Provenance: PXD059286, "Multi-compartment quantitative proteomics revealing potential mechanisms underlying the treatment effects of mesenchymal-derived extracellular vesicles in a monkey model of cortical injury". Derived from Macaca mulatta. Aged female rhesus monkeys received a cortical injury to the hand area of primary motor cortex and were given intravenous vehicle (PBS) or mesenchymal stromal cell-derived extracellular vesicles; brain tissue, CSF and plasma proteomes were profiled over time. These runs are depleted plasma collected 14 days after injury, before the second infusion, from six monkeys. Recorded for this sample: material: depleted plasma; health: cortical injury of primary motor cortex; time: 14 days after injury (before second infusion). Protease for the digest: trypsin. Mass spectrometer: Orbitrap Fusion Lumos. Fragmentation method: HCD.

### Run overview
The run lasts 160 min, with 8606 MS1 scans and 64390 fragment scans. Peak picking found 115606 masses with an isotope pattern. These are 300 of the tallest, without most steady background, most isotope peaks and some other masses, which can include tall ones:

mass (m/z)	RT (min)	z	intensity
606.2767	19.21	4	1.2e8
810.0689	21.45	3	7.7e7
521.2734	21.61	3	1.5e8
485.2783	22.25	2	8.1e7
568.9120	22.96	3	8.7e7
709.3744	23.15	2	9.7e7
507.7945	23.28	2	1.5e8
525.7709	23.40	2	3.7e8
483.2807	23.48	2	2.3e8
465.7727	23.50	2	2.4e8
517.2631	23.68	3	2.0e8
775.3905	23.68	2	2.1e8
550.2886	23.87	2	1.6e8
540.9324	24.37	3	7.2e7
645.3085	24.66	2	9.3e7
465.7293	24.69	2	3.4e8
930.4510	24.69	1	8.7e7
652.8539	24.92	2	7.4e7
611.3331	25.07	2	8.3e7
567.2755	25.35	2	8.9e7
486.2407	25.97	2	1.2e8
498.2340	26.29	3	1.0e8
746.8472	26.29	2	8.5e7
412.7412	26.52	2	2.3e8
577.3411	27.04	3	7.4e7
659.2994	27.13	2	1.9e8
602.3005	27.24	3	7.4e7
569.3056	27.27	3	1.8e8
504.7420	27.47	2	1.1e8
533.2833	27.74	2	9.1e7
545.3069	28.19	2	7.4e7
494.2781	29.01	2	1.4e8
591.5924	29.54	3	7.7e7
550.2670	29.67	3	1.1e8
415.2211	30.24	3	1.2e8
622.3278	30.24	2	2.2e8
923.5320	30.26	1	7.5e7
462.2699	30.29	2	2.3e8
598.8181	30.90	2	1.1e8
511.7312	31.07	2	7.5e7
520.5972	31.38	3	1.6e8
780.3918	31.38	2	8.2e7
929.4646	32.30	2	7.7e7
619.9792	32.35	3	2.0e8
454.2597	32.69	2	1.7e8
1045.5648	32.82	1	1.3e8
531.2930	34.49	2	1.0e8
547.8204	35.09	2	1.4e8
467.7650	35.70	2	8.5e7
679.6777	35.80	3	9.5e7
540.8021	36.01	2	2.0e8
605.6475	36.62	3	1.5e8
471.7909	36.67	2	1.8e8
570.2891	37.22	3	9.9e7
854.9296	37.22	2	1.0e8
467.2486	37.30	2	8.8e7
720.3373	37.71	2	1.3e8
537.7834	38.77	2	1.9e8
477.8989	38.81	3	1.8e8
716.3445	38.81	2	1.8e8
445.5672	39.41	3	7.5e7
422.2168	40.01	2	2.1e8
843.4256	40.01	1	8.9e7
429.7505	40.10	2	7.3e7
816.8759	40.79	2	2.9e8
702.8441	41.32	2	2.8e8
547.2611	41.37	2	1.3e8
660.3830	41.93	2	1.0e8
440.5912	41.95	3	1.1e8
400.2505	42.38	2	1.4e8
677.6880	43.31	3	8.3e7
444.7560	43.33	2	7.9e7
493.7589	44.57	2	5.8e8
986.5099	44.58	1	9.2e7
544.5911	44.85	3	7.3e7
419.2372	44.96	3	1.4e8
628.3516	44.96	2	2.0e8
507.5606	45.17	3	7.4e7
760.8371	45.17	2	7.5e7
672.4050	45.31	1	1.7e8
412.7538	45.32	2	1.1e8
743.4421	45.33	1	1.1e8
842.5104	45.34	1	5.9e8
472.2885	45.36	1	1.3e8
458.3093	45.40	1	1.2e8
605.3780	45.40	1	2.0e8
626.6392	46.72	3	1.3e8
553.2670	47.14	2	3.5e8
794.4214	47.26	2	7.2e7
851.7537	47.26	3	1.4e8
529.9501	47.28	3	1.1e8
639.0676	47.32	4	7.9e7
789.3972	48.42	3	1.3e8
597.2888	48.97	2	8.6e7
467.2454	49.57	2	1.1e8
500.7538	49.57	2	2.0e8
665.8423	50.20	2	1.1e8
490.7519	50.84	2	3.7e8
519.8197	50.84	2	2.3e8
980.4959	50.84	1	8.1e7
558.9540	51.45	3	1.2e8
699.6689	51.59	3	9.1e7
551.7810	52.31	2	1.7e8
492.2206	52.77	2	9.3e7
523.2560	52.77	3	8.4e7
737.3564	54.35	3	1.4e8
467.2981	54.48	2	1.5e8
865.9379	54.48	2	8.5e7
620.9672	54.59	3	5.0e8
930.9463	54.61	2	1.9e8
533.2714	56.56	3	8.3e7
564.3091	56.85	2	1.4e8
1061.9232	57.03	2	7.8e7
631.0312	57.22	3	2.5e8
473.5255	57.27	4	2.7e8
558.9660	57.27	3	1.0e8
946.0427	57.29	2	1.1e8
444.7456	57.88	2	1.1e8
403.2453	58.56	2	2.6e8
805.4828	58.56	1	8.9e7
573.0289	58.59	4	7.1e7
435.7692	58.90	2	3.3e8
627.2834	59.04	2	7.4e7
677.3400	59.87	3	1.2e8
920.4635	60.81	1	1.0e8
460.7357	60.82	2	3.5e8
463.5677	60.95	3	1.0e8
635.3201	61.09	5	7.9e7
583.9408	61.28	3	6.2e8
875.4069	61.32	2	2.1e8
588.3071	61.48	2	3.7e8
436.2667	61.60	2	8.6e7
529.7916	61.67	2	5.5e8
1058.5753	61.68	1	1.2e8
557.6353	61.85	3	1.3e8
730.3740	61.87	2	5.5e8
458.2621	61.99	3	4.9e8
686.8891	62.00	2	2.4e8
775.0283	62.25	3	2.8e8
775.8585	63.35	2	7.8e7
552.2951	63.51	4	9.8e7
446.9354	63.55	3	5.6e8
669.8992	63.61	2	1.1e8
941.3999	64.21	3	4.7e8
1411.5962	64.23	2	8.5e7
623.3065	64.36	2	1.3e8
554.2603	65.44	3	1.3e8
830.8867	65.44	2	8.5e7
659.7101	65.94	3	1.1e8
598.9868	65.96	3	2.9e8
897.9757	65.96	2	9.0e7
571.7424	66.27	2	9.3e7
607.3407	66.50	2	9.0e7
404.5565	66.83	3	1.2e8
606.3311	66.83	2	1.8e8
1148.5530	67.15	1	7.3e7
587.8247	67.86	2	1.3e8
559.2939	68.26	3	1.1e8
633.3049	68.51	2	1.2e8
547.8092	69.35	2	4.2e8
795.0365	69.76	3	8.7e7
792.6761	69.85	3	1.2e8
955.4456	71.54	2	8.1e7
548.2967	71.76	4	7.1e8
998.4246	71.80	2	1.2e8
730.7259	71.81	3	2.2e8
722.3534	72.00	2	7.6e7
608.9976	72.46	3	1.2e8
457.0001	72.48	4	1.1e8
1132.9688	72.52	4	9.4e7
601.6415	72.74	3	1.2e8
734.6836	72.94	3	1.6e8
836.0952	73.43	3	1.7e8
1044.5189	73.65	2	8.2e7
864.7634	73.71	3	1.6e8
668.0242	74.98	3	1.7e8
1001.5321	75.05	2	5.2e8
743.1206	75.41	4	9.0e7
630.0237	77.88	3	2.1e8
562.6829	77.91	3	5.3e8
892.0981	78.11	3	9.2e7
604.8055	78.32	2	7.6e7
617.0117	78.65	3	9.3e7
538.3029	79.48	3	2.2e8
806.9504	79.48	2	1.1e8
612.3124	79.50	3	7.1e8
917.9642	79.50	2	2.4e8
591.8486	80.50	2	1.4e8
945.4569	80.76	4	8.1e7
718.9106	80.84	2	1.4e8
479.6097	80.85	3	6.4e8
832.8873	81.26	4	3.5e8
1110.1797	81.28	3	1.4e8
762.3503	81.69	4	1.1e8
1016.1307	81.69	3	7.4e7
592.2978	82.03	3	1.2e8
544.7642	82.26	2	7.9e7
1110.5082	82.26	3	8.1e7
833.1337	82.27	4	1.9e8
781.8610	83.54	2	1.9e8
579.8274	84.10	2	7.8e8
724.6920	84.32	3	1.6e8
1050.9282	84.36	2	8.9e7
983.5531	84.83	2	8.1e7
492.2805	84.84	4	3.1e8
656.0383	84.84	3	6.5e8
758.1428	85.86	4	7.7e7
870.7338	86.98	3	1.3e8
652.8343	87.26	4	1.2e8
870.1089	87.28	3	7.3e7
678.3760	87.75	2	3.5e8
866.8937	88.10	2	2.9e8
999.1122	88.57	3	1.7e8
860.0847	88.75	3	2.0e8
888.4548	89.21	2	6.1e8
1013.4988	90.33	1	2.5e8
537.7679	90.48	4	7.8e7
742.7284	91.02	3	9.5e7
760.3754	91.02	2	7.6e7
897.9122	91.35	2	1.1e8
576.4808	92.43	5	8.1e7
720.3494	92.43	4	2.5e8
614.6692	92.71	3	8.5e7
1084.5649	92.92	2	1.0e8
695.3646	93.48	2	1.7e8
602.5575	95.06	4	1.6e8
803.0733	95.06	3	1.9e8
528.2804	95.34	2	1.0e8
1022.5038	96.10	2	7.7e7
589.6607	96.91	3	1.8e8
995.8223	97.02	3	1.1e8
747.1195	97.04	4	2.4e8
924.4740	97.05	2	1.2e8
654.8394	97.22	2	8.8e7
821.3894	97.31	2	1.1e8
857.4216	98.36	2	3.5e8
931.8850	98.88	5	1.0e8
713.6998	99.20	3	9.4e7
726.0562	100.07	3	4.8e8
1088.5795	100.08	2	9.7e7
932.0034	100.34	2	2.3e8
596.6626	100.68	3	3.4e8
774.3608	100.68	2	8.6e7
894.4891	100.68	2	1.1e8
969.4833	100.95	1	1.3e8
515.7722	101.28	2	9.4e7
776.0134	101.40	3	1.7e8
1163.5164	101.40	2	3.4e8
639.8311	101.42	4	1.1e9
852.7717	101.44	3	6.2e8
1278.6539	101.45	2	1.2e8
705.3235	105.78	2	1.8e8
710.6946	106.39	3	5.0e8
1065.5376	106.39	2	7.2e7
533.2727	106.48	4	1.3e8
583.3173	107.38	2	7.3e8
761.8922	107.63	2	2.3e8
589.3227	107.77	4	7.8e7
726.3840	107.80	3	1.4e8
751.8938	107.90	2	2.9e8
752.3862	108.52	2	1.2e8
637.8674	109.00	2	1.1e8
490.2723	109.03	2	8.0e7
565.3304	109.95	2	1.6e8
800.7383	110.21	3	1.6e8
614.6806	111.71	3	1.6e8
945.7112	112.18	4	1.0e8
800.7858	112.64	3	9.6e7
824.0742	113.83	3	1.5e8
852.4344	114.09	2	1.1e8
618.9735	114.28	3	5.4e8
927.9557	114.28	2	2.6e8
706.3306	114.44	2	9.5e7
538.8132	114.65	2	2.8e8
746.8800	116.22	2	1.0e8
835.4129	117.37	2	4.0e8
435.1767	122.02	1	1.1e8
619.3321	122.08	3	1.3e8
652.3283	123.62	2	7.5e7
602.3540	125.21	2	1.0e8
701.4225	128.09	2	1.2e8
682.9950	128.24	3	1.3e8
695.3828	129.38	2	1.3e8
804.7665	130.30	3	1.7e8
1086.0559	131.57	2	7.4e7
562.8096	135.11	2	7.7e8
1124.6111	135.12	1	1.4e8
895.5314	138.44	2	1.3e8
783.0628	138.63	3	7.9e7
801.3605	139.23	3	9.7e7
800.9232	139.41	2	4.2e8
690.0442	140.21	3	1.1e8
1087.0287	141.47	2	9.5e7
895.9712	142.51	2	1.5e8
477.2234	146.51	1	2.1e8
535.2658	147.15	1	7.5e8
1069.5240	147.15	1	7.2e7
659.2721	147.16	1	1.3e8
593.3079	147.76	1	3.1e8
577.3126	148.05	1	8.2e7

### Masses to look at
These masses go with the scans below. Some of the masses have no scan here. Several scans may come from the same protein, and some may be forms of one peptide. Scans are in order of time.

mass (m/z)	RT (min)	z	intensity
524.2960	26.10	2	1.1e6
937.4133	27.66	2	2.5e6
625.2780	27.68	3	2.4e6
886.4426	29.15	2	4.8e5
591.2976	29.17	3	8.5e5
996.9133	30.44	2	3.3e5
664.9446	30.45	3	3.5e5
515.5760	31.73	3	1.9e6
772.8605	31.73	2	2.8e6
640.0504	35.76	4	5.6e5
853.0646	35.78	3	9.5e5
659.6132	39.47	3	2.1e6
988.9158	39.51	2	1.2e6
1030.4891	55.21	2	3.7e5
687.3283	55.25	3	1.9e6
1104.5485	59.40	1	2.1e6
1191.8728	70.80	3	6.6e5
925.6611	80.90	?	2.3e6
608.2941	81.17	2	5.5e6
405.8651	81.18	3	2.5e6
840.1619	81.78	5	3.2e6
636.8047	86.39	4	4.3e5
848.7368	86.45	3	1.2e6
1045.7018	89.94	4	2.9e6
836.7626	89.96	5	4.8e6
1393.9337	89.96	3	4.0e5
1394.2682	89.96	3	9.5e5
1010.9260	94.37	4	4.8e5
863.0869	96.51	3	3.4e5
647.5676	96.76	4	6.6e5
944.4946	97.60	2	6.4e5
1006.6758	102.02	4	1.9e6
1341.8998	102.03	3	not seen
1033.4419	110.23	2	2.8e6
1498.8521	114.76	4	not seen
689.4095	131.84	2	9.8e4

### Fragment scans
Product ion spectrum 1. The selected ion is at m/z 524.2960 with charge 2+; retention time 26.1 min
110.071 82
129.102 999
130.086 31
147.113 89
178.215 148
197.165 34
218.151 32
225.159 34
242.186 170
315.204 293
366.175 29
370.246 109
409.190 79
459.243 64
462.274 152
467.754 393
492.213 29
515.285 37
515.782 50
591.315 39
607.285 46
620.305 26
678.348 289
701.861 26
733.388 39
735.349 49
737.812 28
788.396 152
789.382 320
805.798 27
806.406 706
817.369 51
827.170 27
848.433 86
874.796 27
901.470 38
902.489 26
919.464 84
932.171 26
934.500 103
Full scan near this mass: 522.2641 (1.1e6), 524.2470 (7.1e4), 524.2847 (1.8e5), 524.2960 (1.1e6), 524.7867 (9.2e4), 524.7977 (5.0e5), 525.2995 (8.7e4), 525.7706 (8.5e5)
Putative peptide: IKQSEFPAK, confident
From: Apolipoprotein C-I, basic form (APOC1B, H9FNA4)
Peak assignments:
129.10 y1-H2O
806.41 y7
467.75 y8++
789.38 y7-NH3
315.20 y3
678.35 y6
242.19 b2
462.27 y4
788.40 y7-H2O
370.25 b3
934.50 y8
147.11 y1
459.24 y8-NH3++
515.78 parent-NH3++
591.32 y5
733.39 b6
225.16 b2-NH3
218.15 y2
130.09 y1-NH3
492.21 internal QSEF

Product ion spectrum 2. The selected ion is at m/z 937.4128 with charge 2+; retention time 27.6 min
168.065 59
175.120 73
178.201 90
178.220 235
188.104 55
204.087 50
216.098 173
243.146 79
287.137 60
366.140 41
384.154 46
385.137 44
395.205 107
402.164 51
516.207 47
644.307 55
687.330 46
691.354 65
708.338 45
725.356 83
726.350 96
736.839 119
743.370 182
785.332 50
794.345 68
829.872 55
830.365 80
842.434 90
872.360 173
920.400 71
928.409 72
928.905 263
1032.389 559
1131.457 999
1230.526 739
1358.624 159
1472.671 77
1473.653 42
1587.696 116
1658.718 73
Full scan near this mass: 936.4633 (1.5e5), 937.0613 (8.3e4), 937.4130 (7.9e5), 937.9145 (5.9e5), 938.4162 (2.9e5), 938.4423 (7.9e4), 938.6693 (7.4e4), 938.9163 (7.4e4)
Putative peptide: NTADNKVVC[Carbamidomethyl]SC[Carbamidomethyl]TEGYR, confident
From: Coagulation factor IX (F9, F7G6J5)
Peak assignments:
1131.46 y9
1230.53 y10
1032.39 y8
928.91 parent-NH3++
743.37 b7
872.36 y7
216.10 b2
1358.62 y11
736.84 y12++
1587.70 y13
395.21 y3
726.35 b7-NH3
842.43 b8
725.36 b7-H2O
243.15 internal NK
1472.67 y12
175.12 y1
1658.72 y14
928.41 parent-H2O++
794.35 y13++
287.14 b3
644.31 b6
829.87 y14++
188.10 a2
402.16 b4
785.33 y6
516.21 b5
384.15 b4-H2O
385.14 b4-NH3

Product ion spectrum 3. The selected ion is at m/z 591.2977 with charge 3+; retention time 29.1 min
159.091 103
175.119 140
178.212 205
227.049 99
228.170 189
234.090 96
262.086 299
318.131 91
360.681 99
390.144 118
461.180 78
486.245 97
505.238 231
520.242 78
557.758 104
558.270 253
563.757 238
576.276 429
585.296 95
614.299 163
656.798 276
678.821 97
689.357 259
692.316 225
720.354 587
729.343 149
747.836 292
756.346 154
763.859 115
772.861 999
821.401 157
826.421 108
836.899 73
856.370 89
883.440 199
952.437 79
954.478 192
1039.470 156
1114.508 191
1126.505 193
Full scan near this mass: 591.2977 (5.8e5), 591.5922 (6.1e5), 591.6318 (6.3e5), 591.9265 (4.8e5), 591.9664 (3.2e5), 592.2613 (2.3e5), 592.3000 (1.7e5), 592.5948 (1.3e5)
Putative peptide: VKSTELC[Carbamidomethyl]AGHLAGGTDR, confident
From: Apolipoprotein(a) (LPA, P14417)
Peak assignments:
772.86 y15++
576.28 y6
689.36 y7
558.27 y6-H2O
505.24 y5
883.44 y9
954.48 y10
1114.51 y11
228.17 b2
614.30 y12++
729.34 y14++
175.12 y1
763.86 y15-H2O++
826.42 y8
557.76 y11++
678.82 y13++
585.30 parent-H2O+++
318.13 internal STE
836.90 y16++
Probably co-isolated: TC[Carbamidomethyl]QAWSSMTPHSHSR/3 at m/z 591.59, with b2 262.09, b3 390.14, b4 461.18, y4 486.25, y6 720.35, y7 821.40, y8 952.44, y9 1039.47, y10 1126.51

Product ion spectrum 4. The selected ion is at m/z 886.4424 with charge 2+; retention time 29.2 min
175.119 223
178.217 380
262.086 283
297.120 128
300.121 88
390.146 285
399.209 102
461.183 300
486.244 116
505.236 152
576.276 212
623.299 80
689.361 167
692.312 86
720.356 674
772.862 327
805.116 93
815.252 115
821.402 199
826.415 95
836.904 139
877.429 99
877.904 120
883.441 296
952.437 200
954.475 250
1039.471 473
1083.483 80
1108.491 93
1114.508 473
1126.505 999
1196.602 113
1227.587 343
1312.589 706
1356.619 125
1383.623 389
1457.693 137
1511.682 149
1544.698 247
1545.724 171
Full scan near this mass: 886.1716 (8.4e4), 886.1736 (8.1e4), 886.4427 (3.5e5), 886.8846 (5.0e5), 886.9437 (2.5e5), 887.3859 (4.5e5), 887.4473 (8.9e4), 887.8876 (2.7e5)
The same neutral mass as scan 3, in a different charge state and at about the same time. Shared peaks include that scan's y6, y7, y8, y9, y10, y11, y15++ and y16++.
Putative peptide: VKSTELC[Carbamidomethyl]AGHLAGGTDR, confident
From: Apolipoprotein(a) (LPA, P14417)
Peak assignments:
1114.51 y11
1227.59 y12
772.86 y15++
883.44 y9
954.48 y10
1544.70 y15
175.12 y1
576.28 y6
689.36 y7
505.24 y5
836.90 y16++
1457.69 y14
1356.62 y13
1196.60 b11
877.43 parent-H2O++
826.42 y8
Probably co-isolated: TC[Carbamidomethyl]QAWSSMTPHSHSR/2 at m/z 886.88, with b2 262.09, b3 390.15, y3 399.21, b4 461.18, y4 486.24, y5 623.30, y6 720.36, y7 821.40, y8 952.44, y9 1039.47, y10 1126.51, y11 1312.59, y12 1383.62, y13 1511.68

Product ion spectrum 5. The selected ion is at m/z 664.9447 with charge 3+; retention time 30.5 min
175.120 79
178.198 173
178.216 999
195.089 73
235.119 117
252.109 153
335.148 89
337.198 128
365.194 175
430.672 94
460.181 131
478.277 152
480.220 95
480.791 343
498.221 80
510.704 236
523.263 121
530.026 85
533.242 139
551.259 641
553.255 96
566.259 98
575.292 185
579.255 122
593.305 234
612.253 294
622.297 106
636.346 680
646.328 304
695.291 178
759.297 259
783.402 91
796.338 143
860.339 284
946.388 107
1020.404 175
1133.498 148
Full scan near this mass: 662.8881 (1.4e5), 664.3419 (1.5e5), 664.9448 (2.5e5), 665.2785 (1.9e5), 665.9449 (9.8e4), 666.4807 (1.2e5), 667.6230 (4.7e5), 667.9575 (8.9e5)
Putative peptide: TPENHPNDDLTM[Oxidation]NYC[Carbamidomethyl]R, confident
From: Apolipoprotein(a) (LPA, P14417)
Peak assignments:
551.26 a5
612.25 y4
860.34 y6
759.30 y5
510.70 b9++
695.29 y5-CH4SO
1020.40 b9
1133.50 b10
796.34 y6-CH4SO
579.26 b5
946.39 y15++
430.67 y6++
335.15 y2
498.22 y3
175.12 y1

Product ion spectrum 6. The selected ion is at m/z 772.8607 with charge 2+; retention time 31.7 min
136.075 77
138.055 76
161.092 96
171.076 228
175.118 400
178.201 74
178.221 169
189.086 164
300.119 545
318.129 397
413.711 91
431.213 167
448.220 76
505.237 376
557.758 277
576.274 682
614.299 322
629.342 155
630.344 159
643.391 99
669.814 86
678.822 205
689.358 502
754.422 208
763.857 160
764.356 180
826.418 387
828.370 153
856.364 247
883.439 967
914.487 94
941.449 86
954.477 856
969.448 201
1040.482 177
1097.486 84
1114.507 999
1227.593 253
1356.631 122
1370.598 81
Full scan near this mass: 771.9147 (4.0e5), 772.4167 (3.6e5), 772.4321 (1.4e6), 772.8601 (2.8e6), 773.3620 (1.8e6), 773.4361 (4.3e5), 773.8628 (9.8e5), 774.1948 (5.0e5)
Compared with scan 4, this peptide measures about 227.16 Da lighter. Shared peaks include scan 4's y6, y7, y8, y9, y10, y11, y12 and y13. Shifted by that mass: scan 4's b11 to 969.45 (b9 here).
Putative peptide: STELC[Carbamidomethyl]AGHLAGGTDR, confident
From: Apolipoprotein(a) (LPA, P14417)
Peak assignments:
1114.51 y11
883.44 y9
954.48 y10
576.27 y6
300.12 b3-H2O
689.36 y7
175.12 y1
318.13 b3
826.42 y8
505.24 y5
614.30 y12++
557.76 y11++
1227.59 y12
856.36 b8
171.08 b2-H2O
678.82 y13++
969.45 b9
764.36 parent-H2O++ isotope
1040.48 b10
431.21 b4
189.09 b2
763.86 parent-H2O++
828.37 a8
1356.63 y13
161.09 a2
413.71 y8++
941.45 a9
669.81 y13-H2O++
1370.60 b14
448.22 y4

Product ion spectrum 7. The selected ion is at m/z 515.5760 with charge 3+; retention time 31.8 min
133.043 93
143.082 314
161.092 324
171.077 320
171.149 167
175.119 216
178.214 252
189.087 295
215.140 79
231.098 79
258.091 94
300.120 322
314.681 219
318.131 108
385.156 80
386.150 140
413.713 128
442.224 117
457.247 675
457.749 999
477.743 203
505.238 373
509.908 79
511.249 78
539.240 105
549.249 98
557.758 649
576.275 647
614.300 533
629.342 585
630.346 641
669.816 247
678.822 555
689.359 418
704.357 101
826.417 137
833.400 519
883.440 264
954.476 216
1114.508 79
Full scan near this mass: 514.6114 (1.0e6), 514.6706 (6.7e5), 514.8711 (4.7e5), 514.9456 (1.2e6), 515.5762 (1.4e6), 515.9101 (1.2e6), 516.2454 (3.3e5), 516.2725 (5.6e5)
The same neutral mass as scan 6, in a different charge state and at about the same time. Shared peaks include that scan's y8, y8++, y9, y10, y11, y11++, y12++ and y13++.
Putative peptide: STELC[Carbamidomethyl]AGHLAGGTDR, confident
From: Apolipoprotein(a) (LPA, P14417)
Peak assignments:
557.76 y11++
576.28 y6
678.82 y13++
614.30 y12++
689.36 y7
505.24 y5
161.09 a2
300.12 b3-H2O
171.08 b2-H2O
189.09 b2
883.44 y9
669.82 y13-H2O++
954.48 y10
175.12 y1
477.74 y10++
826.42 y8
413.71 y8++
442.22 y9++
318.13 b3
133.04 imm C(cam)
1114.51 y11
231.10 internal TE

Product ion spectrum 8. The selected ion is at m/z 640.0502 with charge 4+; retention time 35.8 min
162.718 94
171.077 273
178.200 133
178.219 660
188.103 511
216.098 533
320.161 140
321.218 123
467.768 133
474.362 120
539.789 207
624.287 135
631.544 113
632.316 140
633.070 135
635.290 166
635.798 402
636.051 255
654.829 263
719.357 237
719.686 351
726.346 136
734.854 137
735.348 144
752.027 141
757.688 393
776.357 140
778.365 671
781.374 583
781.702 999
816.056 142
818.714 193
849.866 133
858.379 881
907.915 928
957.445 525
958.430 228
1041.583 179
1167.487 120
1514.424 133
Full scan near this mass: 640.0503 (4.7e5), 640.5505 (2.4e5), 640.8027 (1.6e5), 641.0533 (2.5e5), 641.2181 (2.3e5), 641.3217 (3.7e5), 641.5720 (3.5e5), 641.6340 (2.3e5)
Putative peptide: NTADNKVVC[Carbamidomethyl]SC[Carbamidomethyl]TEGYRLAENQK, probable
From: Coagulation factor IX (F9, F7G6J5)
Peak assignments:
781.70 y20+++ isotope
907.92 y15++
858.38 y14++
778.37 y13++
781.37 y20+++
216.10 b2
957.45 y16++
188.10 a2
635.80 parent-NH3++++
757.69 y19+++
719.69 y18+++ isotope
654.83 y11++
636.05 parent-NH3++++ isotope
719.36 y18+++
539.79 y9++
734.85 y12++
726.35 b7-NH3
849.87 y14-NH3++

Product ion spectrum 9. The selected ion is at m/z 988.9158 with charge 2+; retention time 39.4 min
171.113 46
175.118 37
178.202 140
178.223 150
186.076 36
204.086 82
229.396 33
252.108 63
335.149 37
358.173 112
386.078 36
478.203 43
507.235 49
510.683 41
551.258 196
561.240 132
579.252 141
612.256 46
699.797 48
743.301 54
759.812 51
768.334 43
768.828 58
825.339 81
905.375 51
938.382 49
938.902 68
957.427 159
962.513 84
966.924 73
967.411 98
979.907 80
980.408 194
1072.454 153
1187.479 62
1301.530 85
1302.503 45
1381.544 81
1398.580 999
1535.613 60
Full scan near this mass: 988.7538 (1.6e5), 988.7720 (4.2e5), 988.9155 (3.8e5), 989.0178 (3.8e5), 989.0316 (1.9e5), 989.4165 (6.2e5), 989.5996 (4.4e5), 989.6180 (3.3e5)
Compared with scan 5, this peptide measures about 16.00 Da lighter. The peaks in common include that scan's b5, y1, y2 and y4. Moved by the same mass, divided by the ion's charge: scan 5's y5 to 743.30, y15++ to 938.38.
Putative peptide: TPENHPNDDLTMNYC[Carbamidomethyl]R, confident
From: Apolipoprotein(a) (LPA, P14417)
Peak assignments:
1398.58 y11
551.26 a5
980.41 parent-NH3++
957.43 y7
1072.45 y8
579.25 b5
561.24 b5-H2O
1301.53 y10
1381.54 y11-NH3
825.34 y13++
979.91 parent-H2O++
252.11 internal NH
1187.48 y9
1535.61 y12
743.30 y5
759.81 y12-NH3++
905.38 b8
938.38 y15++
699.80 y11++
612.26 y4
171.11 a2
768.33 y12++
478.20 internal PENH
335.15 y2
175.12 y1

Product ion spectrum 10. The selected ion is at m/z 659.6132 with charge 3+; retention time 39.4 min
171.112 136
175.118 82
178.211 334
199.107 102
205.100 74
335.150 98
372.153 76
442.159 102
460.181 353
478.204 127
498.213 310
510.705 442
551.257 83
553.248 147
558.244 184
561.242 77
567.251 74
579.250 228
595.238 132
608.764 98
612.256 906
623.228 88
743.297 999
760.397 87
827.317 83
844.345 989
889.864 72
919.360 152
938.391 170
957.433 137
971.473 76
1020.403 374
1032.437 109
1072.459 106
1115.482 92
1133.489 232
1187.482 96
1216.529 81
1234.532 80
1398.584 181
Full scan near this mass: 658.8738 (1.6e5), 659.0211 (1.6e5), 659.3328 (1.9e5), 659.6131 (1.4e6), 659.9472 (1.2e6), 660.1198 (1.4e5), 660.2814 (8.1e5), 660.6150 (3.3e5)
Same neutral mass as scan 9, in a different charge state and at about the same time. Shared peaks include that scan's y2, y4, y5, y7, y8, y9, y11 and y15++.
Putative peptide: TPENHPNDDLTMNYC[Carbamidomethyl]R, confident
From: Apolipoprotein(a) (LPA, P14417)
Peak assignments:
743.30 y5
844.35 y6
612.26 y4
510.71 b9++
1020.40 b9
498.21 y3
1133.49 b10
579.25 b5
558.24 b10-H2O++
1398.58 y11
938.39 y15++
957.43 y7
171.11 a2
478.20 internal PENH
1072.46 y8
199.11 b2
442.16 internal PNDD
335.15 y2
608.76 b11-H2O++
1187.48 y9
1115.48 b10-H2O
551.26 a5
827.32 y6-NH3
175.12 y1
1216.53 b11-H2O
1234.53 b11
561.24 b5-H2O
372.15 y5++
567.25 b10++
889.86 y14++

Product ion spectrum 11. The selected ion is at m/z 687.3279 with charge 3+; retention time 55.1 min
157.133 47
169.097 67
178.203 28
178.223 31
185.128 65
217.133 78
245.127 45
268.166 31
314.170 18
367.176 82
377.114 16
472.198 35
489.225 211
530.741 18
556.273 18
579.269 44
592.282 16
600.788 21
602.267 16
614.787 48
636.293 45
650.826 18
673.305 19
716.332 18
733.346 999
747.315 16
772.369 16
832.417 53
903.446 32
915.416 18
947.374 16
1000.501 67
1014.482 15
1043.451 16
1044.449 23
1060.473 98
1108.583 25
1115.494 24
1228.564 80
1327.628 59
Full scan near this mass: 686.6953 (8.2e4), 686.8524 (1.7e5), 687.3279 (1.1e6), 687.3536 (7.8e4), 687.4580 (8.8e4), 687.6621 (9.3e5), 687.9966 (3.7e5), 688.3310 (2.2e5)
Putative peptide: LAENQKSC[Carbamidomethyl]EPAVPFPC[Carbamidomethyl]GR, confident
From: Coagulation factor IX (F9, F7G6J5)
Peak assignments:
733.35 y6
489.23 y4
1060.47 b9
367.18 y6++
1228.56 b11
217.13 internal PF-CO
1000.50 y9
169.10 internal PA
185.13 b2
1327.63 b12
832.42 y7
614.79 b11++
157.13 a2
245.13 internal PF
636.29 y5
579.27 b10++
472.20 y4-NH3
903.45 y8
268.17 internal PAV
530.74 b9++
556.27 b5
314.17 b3
377.11 internal SC[Carbamidomethyl]E
1043.45 b9-NH3

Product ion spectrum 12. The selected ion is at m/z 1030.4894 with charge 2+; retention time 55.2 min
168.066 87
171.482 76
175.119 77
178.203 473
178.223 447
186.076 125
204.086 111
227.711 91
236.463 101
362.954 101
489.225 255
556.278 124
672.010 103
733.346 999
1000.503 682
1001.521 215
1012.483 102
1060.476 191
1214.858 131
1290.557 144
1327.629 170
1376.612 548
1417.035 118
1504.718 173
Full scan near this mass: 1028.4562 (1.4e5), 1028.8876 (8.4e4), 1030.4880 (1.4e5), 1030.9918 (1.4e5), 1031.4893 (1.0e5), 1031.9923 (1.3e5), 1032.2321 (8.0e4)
The same neutral mass as scan 11, at another charge and at about the same time. Recurring here: that scan's b5, b9, b12, y4, y6 and y9.
Putative peptide: LAENQKSC[Carbamidomethyl]EPAVPFPC[Carbamidomethyl]GR, probable
From: Coagulation factor IX (F9, F7G6J5)
Peak assignments:
733.35 y6
1000.50 y9
1376.61 y12
489.23 y4
1060.48 b9
1504.72 y13
1327.63 b12
556.28 b5
175.12 y1

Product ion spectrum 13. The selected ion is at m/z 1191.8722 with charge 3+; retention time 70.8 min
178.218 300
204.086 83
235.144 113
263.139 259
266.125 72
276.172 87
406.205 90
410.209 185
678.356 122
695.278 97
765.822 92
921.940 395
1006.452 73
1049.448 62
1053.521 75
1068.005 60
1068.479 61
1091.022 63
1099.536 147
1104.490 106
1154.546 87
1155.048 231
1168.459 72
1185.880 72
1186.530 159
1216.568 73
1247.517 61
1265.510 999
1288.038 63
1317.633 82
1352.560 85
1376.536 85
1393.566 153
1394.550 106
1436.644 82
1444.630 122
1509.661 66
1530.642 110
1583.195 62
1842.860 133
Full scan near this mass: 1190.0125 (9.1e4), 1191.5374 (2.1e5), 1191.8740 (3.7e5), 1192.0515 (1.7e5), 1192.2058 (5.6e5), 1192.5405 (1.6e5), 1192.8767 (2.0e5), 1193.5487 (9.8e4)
Putative peptide: not identified
Seems to contain ions of: VYFFKGKQYWEYQFQHQPSQEEC[Carbamidomethyl]EGSSR/3 at m/z 1191.54, with b2 263.14, y4 406.21, b3 410.21, y6 695.28, y10 1168.46, y11 1265.51, y12 1393.57

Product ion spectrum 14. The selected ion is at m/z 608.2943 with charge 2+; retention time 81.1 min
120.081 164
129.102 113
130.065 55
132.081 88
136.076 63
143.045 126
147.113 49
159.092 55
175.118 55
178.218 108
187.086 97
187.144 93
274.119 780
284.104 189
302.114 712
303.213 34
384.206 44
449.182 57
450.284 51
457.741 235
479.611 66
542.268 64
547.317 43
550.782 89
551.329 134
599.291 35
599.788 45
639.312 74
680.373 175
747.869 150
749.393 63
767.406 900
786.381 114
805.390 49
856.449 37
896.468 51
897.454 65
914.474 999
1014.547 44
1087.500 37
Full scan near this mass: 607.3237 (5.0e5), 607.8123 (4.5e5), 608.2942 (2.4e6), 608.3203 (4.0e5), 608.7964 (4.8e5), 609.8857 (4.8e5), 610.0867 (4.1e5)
Putative peptide: DWFSETFRK, confident
From: Apolipoprotein C-I, basic form (APOC1B, H9FNA4) (or a close relative)
Peak assignments:
914.47 y7
767.41 y6
274.12 a2
302.11 b2
457.74 y7++
284.10 b2-H2O
680.37 y5
120.08 imm F
551.33 y4
129.10 y1-H2O
550.78 y8++
897.45 y7-NH3
542.27 y8-NH3++
749.39 y6-H2O
449.18 b3
159.09 imm W
450.28 y3
896.47 y7-H2O
147.11 y1
599.79 parent-NH3++
384.21 y6++
599.29 parent-H2O++
303.21 y2

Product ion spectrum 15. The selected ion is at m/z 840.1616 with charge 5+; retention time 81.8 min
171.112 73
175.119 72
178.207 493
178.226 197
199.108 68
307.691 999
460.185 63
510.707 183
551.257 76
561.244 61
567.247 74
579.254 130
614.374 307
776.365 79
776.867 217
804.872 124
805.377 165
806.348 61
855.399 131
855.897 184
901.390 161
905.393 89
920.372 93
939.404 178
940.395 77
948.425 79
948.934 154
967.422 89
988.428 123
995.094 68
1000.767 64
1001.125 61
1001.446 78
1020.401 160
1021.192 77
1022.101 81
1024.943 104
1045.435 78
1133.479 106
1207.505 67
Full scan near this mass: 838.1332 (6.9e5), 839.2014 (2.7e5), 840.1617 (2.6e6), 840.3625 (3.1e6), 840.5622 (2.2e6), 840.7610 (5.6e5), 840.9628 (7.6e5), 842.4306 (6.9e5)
Putative peptide: TPENHPNDDLTM[Oxidation]NYC[Carbamidomethyl]RNPDADTGPWC[Carbamidomethyl]FTMDPSVRR via the M+1 peak, likely; TPENHPNDDLTMNYC[Carbamidomethyl]RNP[Oxidation]DADTGPWC[Carbamidomethyl]FTMDPSVRR via the M+1 peak, unlikely
Same sequence; the site is what is uncertain.
From: Apolipoprotein(a) (LPA, P14417)
Peak assignments, assuming the first:
307.69 y5++
614.37 y5
776.87 y12++ isotope
855.90 y14++ isotope
510.71 b9++
805.38 y13++ isotope
1020.40 b9
948.93 y16++ isotope
855.40 y14++
579.25 b5
804.87 y13++
1133.48 b10
948.43 y16++
776.37 y12++
551.26 a5
567.25 b10++
171.11 a2
175.12 y1
199.11 b2
561.24 b5-H2O

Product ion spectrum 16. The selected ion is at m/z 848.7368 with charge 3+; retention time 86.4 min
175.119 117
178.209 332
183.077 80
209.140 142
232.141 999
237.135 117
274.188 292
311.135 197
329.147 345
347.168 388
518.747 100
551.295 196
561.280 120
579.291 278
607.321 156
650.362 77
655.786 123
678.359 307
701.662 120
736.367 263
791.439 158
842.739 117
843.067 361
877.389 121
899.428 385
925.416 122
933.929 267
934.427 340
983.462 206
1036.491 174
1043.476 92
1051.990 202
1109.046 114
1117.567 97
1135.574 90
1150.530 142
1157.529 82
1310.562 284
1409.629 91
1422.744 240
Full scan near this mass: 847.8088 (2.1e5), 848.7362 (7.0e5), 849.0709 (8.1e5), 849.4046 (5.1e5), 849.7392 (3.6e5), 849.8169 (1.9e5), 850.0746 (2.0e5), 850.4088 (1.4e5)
Putative peptide: EAQLHVIENTVC[Carbamidomethyl]NHYEFLN[Deamidated]GR, confident
From: Apolipoprotein(a) (LPA, P14417)
Peak assignments:
232.14 y2
347.17 y3
899.43 y7
843.07 parent-NH3+++
329.15 b3
934.43 y15++ isotope
678.36 b6
1310.56 y10
579.29 b5
933.93 y15++
736.37 y6
983.46 y16++
1051.99 y17++
311.14 b3-H2O
551.30 a5
1036.49 y8
791.44 b7
607.32 y5
1150.53 y9
209.14 internal HV-CO
655.79 y10++
925.42 y15-NH3++
877.39 y14++
561.28 b5-H2O
175.12 y1
237.14 internal HV
842.74 parent-H2O+++
518.75 y8++
1117.57 b10-H2O
1043.48 y17-NH3++
1409.63 y11
1135.57 b10
183.08 b2-H2O
650.36 a6

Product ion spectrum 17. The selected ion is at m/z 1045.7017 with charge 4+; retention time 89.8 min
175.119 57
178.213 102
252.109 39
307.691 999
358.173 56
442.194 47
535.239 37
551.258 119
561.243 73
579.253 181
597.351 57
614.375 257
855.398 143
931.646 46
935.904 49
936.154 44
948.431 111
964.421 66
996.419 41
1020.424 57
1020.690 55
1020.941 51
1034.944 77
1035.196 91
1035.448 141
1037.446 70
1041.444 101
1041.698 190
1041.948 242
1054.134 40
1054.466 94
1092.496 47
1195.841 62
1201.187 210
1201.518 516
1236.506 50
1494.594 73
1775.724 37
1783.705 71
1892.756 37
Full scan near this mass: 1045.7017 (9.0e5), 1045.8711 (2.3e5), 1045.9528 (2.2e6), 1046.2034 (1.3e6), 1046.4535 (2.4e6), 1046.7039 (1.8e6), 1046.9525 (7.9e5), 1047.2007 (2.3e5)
Putative peptide: TPENHPNDDLTMNYC[Carbamidomethyl]RNPDADTGPWC[Carbamidomethyl]FTMDPSVRR, probable
From: Apolipoprotein(a) (LPA, P14417)
Peak assignments:
307.69 y5++
1201.52 y30+++ isotope
614.38 y5
1041.95 parent-NH3++++ 2nd isotope
1201.19 y30+++
1041.70 parent-NH3++++ isotope
579.25 b5
855.40 y14++
551.26 a5
948.43 y16++
1041.44 parent-NH3++++
1054.47 y18++
561.24 b5-H2O
1783.71 b30++
597.35 y5-NH3
175.12 y1
442.19 b4
1054.13 y26+++
252.11 internal NH

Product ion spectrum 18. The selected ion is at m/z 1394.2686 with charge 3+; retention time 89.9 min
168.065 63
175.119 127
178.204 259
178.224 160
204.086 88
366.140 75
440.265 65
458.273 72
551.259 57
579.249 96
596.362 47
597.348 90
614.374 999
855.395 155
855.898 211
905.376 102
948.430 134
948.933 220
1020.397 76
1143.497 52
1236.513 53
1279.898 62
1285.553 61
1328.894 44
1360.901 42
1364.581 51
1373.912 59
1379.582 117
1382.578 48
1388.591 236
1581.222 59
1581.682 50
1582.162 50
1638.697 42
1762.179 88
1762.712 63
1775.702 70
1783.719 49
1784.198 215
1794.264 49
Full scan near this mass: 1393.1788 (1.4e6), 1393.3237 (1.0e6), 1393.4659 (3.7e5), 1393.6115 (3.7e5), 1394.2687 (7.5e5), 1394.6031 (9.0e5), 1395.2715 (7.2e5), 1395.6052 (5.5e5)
Putative peptide: TPENHPNDDLTMNYC[Carbamidomethyl]RNPDADTGPWC[Carbamidomethyl]FTMDPSVRR via the M+1 peak, possible
From: Apolipoprotein(a) (LPA, P14417), if the peptide is right
Peak assignments:
614.37 y5
948.93 y16++ isotope
855.90 y14++ isotope
855.40 y14++
948.43 y16++
175.12 y1
905.38 b8
579.25 b5
597.35 y5-NH3
1020.40 b9
551.26 a5
1783.72 b30++
596.36 y5-H2O

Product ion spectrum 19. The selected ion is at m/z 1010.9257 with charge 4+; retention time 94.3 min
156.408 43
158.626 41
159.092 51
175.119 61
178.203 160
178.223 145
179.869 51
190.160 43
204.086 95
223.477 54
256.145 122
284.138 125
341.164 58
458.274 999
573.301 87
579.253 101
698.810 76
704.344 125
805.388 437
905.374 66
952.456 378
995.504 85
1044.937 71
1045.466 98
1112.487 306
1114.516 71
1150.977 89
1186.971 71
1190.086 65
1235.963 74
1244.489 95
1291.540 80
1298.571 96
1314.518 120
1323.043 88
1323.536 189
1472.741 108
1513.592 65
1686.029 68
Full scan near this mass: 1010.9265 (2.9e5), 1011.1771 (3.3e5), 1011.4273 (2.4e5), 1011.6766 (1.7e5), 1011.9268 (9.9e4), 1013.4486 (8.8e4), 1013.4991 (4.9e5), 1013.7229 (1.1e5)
Putative peptide: TPENHPNDDLTM[Oxidation]NYC[Carbamidomethyl]RNPDADTGPWC[Carbamidomethyl]FTMDPSVR via the M+1 peak, likely
From: Apolipoprotein(a) (LPA, P14417), if the peptide is right
Peak assignments:
458.27 y4
805.39 y7
952.46 y8
1112.49 y9
1323.54 b23++ isotope
284.14 internal PW
704.34 y6
256.15 internal PW-CO
1314.52 b23-NH3++
579.25 b5
1298.57 y10
1150.98 b19++
1323.04 b23++
573.30 y5
1044.94 b17++
905.37 b8
175.12 y1
341.16 internal GPW
159.09 imm W

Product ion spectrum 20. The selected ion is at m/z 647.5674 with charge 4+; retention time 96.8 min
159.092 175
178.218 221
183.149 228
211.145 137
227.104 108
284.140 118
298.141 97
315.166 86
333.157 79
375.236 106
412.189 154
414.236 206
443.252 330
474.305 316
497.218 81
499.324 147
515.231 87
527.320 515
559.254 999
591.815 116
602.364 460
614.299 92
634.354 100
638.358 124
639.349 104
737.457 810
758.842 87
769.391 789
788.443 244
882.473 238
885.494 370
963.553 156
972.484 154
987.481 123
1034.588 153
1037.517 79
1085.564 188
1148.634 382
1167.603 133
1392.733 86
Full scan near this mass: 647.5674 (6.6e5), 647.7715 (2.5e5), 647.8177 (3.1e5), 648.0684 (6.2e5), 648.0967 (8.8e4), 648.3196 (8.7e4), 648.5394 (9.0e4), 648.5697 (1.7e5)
Putative peptide: C[Carbamidomethyl]PGSIVGGC[Carbamidomethyl]VAHPHSWPWQVSLR, probable
From: Apolipoprotein(a) (LPA, P14417)
Peak assignments:
602.36 y5
885.49 y7
443.25 y7++
474.31 y4
788.44 y6
159.09 imm W
987.48 y17++
375.24 y3
614.30 b6
515.23 b5
758.84 b15++
1392.73 y11
315.17 internal QVS
497.22 b5-H2O

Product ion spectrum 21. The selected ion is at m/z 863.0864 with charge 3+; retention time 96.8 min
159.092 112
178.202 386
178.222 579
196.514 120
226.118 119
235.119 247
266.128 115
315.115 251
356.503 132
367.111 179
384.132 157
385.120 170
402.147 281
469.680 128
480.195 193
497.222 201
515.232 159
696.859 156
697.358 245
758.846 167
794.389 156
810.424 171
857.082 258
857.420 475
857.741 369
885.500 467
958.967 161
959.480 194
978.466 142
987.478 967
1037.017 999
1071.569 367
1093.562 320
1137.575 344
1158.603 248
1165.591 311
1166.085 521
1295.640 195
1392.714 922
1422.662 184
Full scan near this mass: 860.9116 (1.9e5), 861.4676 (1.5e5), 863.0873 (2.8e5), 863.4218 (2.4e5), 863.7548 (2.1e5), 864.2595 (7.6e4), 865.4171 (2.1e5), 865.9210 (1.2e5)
Same neutral mass as scan 20, in a different charge state and at about the same time. Recurring here: scan 20's b5, b15++, y7, y11 and y17++.
Putative peptide: C[Carbamidomethyl]PGSIVGGC[Carbamidomethyl]VAHPHSWPWQVSLR, confident
From: Apolipoprotein(a) (LPA, P14417)
Peak assignments:
1037.02 y18++
987.48 y17++
1392.71 y11
1166.09 y21++ isotope
857.42 parent-NH3+++
885.50 y7
1071.57 y8
1093.56 y19++
1165.59 y21++
402.15 b4
857.08 parent-H2O+++
315.12 b3
1158.60 y9
235.12 internal HP
697.36 y11++ isotope
497.22 b5-H2O
1295.64 y10
758.85 b15++
958.97 y16++
515.23 b5
384.13 b4-H2O
696.86 y11++
978.47 y17-H2O++
159.09 imm W

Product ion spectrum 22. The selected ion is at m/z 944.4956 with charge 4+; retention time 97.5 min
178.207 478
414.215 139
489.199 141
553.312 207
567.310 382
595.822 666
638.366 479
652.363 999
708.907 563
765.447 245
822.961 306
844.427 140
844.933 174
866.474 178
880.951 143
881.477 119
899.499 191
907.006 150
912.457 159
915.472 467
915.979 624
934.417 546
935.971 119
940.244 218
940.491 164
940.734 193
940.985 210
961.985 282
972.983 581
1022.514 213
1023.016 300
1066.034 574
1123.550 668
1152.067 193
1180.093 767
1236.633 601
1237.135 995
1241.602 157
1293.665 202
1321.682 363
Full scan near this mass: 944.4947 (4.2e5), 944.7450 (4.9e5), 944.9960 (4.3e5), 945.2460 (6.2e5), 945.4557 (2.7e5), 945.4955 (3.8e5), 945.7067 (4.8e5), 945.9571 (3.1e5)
Putative peptide: none found

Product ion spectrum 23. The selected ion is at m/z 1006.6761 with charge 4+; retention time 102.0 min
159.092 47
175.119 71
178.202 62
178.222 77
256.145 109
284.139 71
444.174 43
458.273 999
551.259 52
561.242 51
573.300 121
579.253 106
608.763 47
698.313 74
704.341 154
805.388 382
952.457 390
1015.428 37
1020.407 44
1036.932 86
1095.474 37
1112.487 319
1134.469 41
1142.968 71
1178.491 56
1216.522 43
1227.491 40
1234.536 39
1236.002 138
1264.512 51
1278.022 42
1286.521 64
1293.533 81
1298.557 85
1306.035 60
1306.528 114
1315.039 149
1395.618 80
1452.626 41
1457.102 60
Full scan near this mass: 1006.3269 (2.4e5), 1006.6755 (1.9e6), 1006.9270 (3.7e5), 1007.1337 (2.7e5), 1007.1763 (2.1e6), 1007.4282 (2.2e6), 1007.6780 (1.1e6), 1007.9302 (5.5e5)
Relative to scan 17, this peptide measures about 156.10 Da lighter. Recurring here: scan 17's b5 and y1. Shifted by that mass: scan 17's y5 to 458.27 (y4 here).
Putative peptide: TPENHPNDDLTMNYC[Carbamidomethyl]RNPDADTGPWC[Carbamidomethyl]FTMDPSVR, confident
From: Apolipoprotein(a) (LPA, P14417)
Peak assignments:
458.27 y4
952.46 y8
805.39 y7
1112.49 y9
704.34 y6
1315.04 b23++
1236.00 b21++
573.30 y5
1306.53 b23-NH3++
256.15 internal PW-CO
579.25 b5
1036.93 b17++
1298.56 y10
1395.62 y11
698.31 y11++
175.12 y1
1142.97 b19++
284.14 internal PW
1286.52 b22++
1306.04 b23-H2O++
1178.49 b20++
551.26 a5
561.24 b5-H2O
159.09 imm W
608.76 b11-H2O++
1020.41 b9
1216.52 b11-H2O
1278.02 b22-NH3++
1227.49 b21-NH3++
1234.54 b11

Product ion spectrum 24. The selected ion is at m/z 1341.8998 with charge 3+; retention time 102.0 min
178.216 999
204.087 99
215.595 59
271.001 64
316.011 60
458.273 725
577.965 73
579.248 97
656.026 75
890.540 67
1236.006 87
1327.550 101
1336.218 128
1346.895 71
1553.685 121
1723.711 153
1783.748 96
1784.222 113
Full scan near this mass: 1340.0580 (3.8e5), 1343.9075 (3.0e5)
The same neutral mass as scan 23, at another charge and at about the same time. Recurring here: scan 23's b5, b21++ and y4.
Putative peptide: TPENHPNDDLTMNYC[Carbamidomethyl]RNPDADTGPWC[Carbamidomethyl]FTMDPSVR, possible
From: Apolipoprotein(a) (LPA, P14417), if the peptide is right
Peak assignments:
458.27 y4
1336.22 parent-NH3+++
1553.69 y13
579.25 b5
1236.01 b21++

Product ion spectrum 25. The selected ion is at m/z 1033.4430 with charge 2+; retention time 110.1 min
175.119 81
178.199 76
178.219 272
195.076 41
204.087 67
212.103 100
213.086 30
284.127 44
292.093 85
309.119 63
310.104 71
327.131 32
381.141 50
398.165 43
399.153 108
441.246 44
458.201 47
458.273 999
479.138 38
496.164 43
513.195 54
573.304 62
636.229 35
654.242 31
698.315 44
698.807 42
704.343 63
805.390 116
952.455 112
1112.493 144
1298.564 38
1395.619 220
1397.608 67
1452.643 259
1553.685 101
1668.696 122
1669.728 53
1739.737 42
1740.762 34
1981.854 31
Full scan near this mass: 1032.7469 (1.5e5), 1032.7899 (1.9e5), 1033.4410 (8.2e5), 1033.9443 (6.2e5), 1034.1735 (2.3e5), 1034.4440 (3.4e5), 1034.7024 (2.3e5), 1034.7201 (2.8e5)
Against scan 23, the neutral mass is about 1957.80 Da lighter. The peaks in common include that scan's y5, y6, y7, y8, y9, y10, y11 and y11++.
Putative peptide: NPDADTGPWC[Carbamidomethyl]FTMDPSVR, confident
From: Apolipoprotein(a) (LPA, P14417)
Peak assignments:
458.27 y4
1452.64 y12
1395.62 y11
1112.49 y9
1668.70 y14
805.39 y7
952.46 y8
399.15 internal PDAD
1553.69 y13
212.10 b2
175.12 y1
310.10 b3-NH3
309.12 b3-H2O
704.34 y6
573.30 y5
513.20 b5
381.14 b4-NH3
441.25 y4-NH3
284.13 internal PDA
698.32 y11++
398.17 b4
496.16 b5-NH3
1739.74 y15
195.08 b2-NH3
1298.56 y10
327.13 b3
654.24 b7-NH3
213.09 internal PD

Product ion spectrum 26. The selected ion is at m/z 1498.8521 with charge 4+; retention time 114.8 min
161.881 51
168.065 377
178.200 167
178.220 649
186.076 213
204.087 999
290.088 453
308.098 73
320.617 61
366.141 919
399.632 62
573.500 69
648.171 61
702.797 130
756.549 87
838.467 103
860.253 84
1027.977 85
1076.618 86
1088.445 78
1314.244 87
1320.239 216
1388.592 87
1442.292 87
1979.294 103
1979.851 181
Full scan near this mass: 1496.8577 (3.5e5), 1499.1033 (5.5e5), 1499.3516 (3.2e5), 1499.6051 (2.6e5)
Putative peptide: none found

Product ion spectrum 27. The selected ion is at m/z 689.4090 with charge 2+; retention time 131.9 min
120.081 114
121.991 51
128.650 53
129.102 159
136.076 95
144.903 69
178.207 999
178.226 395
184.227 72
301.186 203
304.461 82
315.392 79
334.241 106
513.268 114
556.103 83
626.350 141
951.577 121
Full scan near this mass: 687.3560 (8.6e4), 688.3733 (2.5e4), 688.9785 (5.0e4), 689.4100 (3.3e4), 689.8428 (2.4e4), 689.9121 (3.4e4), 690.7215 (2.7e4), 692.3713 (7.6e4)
Putative peptide: GNALALLVLPDPGK, probable
From: Alpha-1-antitrypsin (EGK_18501, A0A8J8XTW2)
Peak assignments:
301.19 y3
129.10 y1-H2O
626.35 y6
951.58 y9
513.27 y5

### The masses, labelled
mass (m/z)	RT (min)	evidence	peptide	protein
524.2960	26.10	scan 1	IKQSEFPAK	APOC1B
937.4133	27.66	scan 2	NTADNKVVC[Carbamidomethyl]SC[Carbamidomethyl]TEGYR	Coagulation factor IX (F7G6J5)
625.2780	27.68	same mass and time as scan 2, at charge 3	NTADNKVVC[Carbamidomethyl]SC[Carbamidomethyl]TEGYR	Coagulation factor IX (F7G6J5)
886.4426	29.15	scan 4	VKSTELC[Carbamidomethyl]AGHLAGGTDR	LPA
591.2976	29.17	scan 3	VKSTELC[Carbamidomethyl]AGHLAGGTDR	LPA
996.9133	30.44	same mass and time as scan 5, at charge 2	TPENHPNDDLTM[Oxidation]NYC[Carbamidomethyl]R	LPA
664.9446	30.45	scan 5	TPENHPNDDLTM[Oxidation]NYC[Carbamidomethyl]R	LPA
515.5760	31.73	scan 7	STELC[Carbamidomethyl]AGHLAGGTDR	LPA
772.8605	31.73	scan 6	STELC[Carbamidomethyl]AGHLAGGTDR	LPA
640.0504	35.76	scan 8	NTADNKVVC[Carbamidomethyl]SC[Carbamidomethyl]TEGYRLAENQK	Coagulation factor IX (F7G6J5)
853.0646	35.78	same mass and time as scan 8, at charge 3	NTADNKVVC[Carbamidomethyl]SC[Carbamidomethyl]TEGYRLAENQK	Coagulation factor IX (F7G6J5)
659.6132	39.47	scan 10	TPENHPNDDLTMNYC[Carbamidomethyl]R	LPA
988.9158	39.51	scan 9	TPENHPNDDLTMNYC[Carbamidomethyl]R	LPA
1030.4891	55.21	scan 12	LAENQKSC[Carbamidomethyl]EPAVPFPC[Carbamidomethyl]GR	Coagulation factor IX (F7G6J5)
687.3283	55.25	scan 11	LAENQKSC[Carbamidomethyl]EPAVPFPC[Carbamidomethyl]GR	Coagulation factor IX (F7G6J5)
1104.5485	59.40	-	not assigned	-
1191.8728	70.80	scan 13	not assigned	-
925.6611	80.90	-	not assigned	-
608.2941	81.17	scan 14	DWFSETFRK	APOC1B (or a close relative)
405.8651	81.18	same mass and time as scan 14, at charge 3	DWFSETFRK	APOC1B (or a close relative)
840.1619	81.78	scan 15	TPENHPNDDLTM[Oxidation]NYC[Carbamidomethyl]RNPDADTGPWC[Carbamidomethyl]FTMDPSVRR via the M+1 peak (site uncertain)	LPA
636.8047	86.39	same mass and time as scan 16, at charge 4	EAQLHVIENTVC[Carbamidomethyl]NHYEFLN[Deamidated]GR	LPA
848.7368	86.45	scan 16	EAQLHVIENTVC[Carbamidomethyl]NHYEFLN[Deamidated]GR	LPA
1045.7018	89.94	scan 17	TPENHPNDDLTMNYC[Carbamidomethyl]RNPDADTGPWC[Carbamidomethyl]FTMDPSVRR	LPA
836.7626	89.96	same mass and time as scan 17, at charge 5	TPENHPNDDLTMNYC[Carbamidomethyl]RNPDADTGPWC[Carbamidomethyl]FTMDPSVRR	LPA
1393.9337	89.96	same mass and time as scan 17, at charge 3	TPENHPNDDLTMNYC[Carbamidomethyl]RNPDADTGPWC[Carbamidomethyl]FTMDPSVRR	LPA
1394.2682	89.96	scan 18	TPENHPNDDLTMNYC[Carbamidomethyl]RNPDADTGPWC[Carbamidomethyl]FTMDPSVRR via the M+1 peak (uncertain)	LPA, if the peptide is right
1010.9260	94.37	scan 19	TPENHPNDDLTM[Oxidation]NYC[Carbamidomethyl]RNPDADTGPWC[Carbamidomethyl]FTMDPSVR via the M+1 peak (uncertain)	LPA, if the peptide is right
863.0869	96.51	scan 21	C[Carbamidomethyl]PGSIVGGC[Carbamidomethyl]VAHPHSWPWQVSLR	LPA
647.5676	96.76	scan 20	C[Carbamidomethyl]PGSIVGGC[Carbamidomethyl]VAHPHSWPWQVSLR	LPA
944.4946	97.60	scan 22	not assigned	-
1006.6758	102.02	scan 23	TPENHPNDDLTMNYC[Carbamidomethyl]RNPDADTGPWC[Carbamidomethyl]FTMDPSVR	LPA
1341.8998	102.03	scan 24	TPENHPNDDLTMNYC[Carbamidomethyl]RNPDADTGPWC[Carbamidomethyl]FTMDPSVR (uncertain)	LPA, if the peptide is right
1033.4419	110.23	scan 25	NPDADTGPWC[Carbamidomethyl]FTMDPSVR	LPA
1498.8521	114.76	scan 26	not assigned	-
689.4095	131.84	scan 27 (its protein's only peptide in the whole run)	GNALALLVLPDPGK	Alpha-1-antitrypsin (A0A8J8XTW2) (rests on one peptide)

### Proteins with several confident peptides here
- Scans 1 and 14: 2 peptides of Apolipoprotein C-I, basic form (APOC1B, H9FNA4). These scans cover residues 55-63 and 66-74 of its 83 residues. 1 of the peptides could also come from a close relative.
- Scans 2, 8, 11 and 12: 3 peptides of Coagulation factor IX (F9, F7G6J5). These scans cover residues 147-180 of its 461 residues.
- Scans 3, 4, 5, 6, 7, 9, 10, 15, 16, 17, 20, 21, 23 and 25: 8 peptides of Apolipoprotein(a) (LPA, P14417). These scans cover residues 1103-1137, 1187-1209 and 1328-1365 of its 1420 residues. Scans 18, 19 and 24 may belong here too.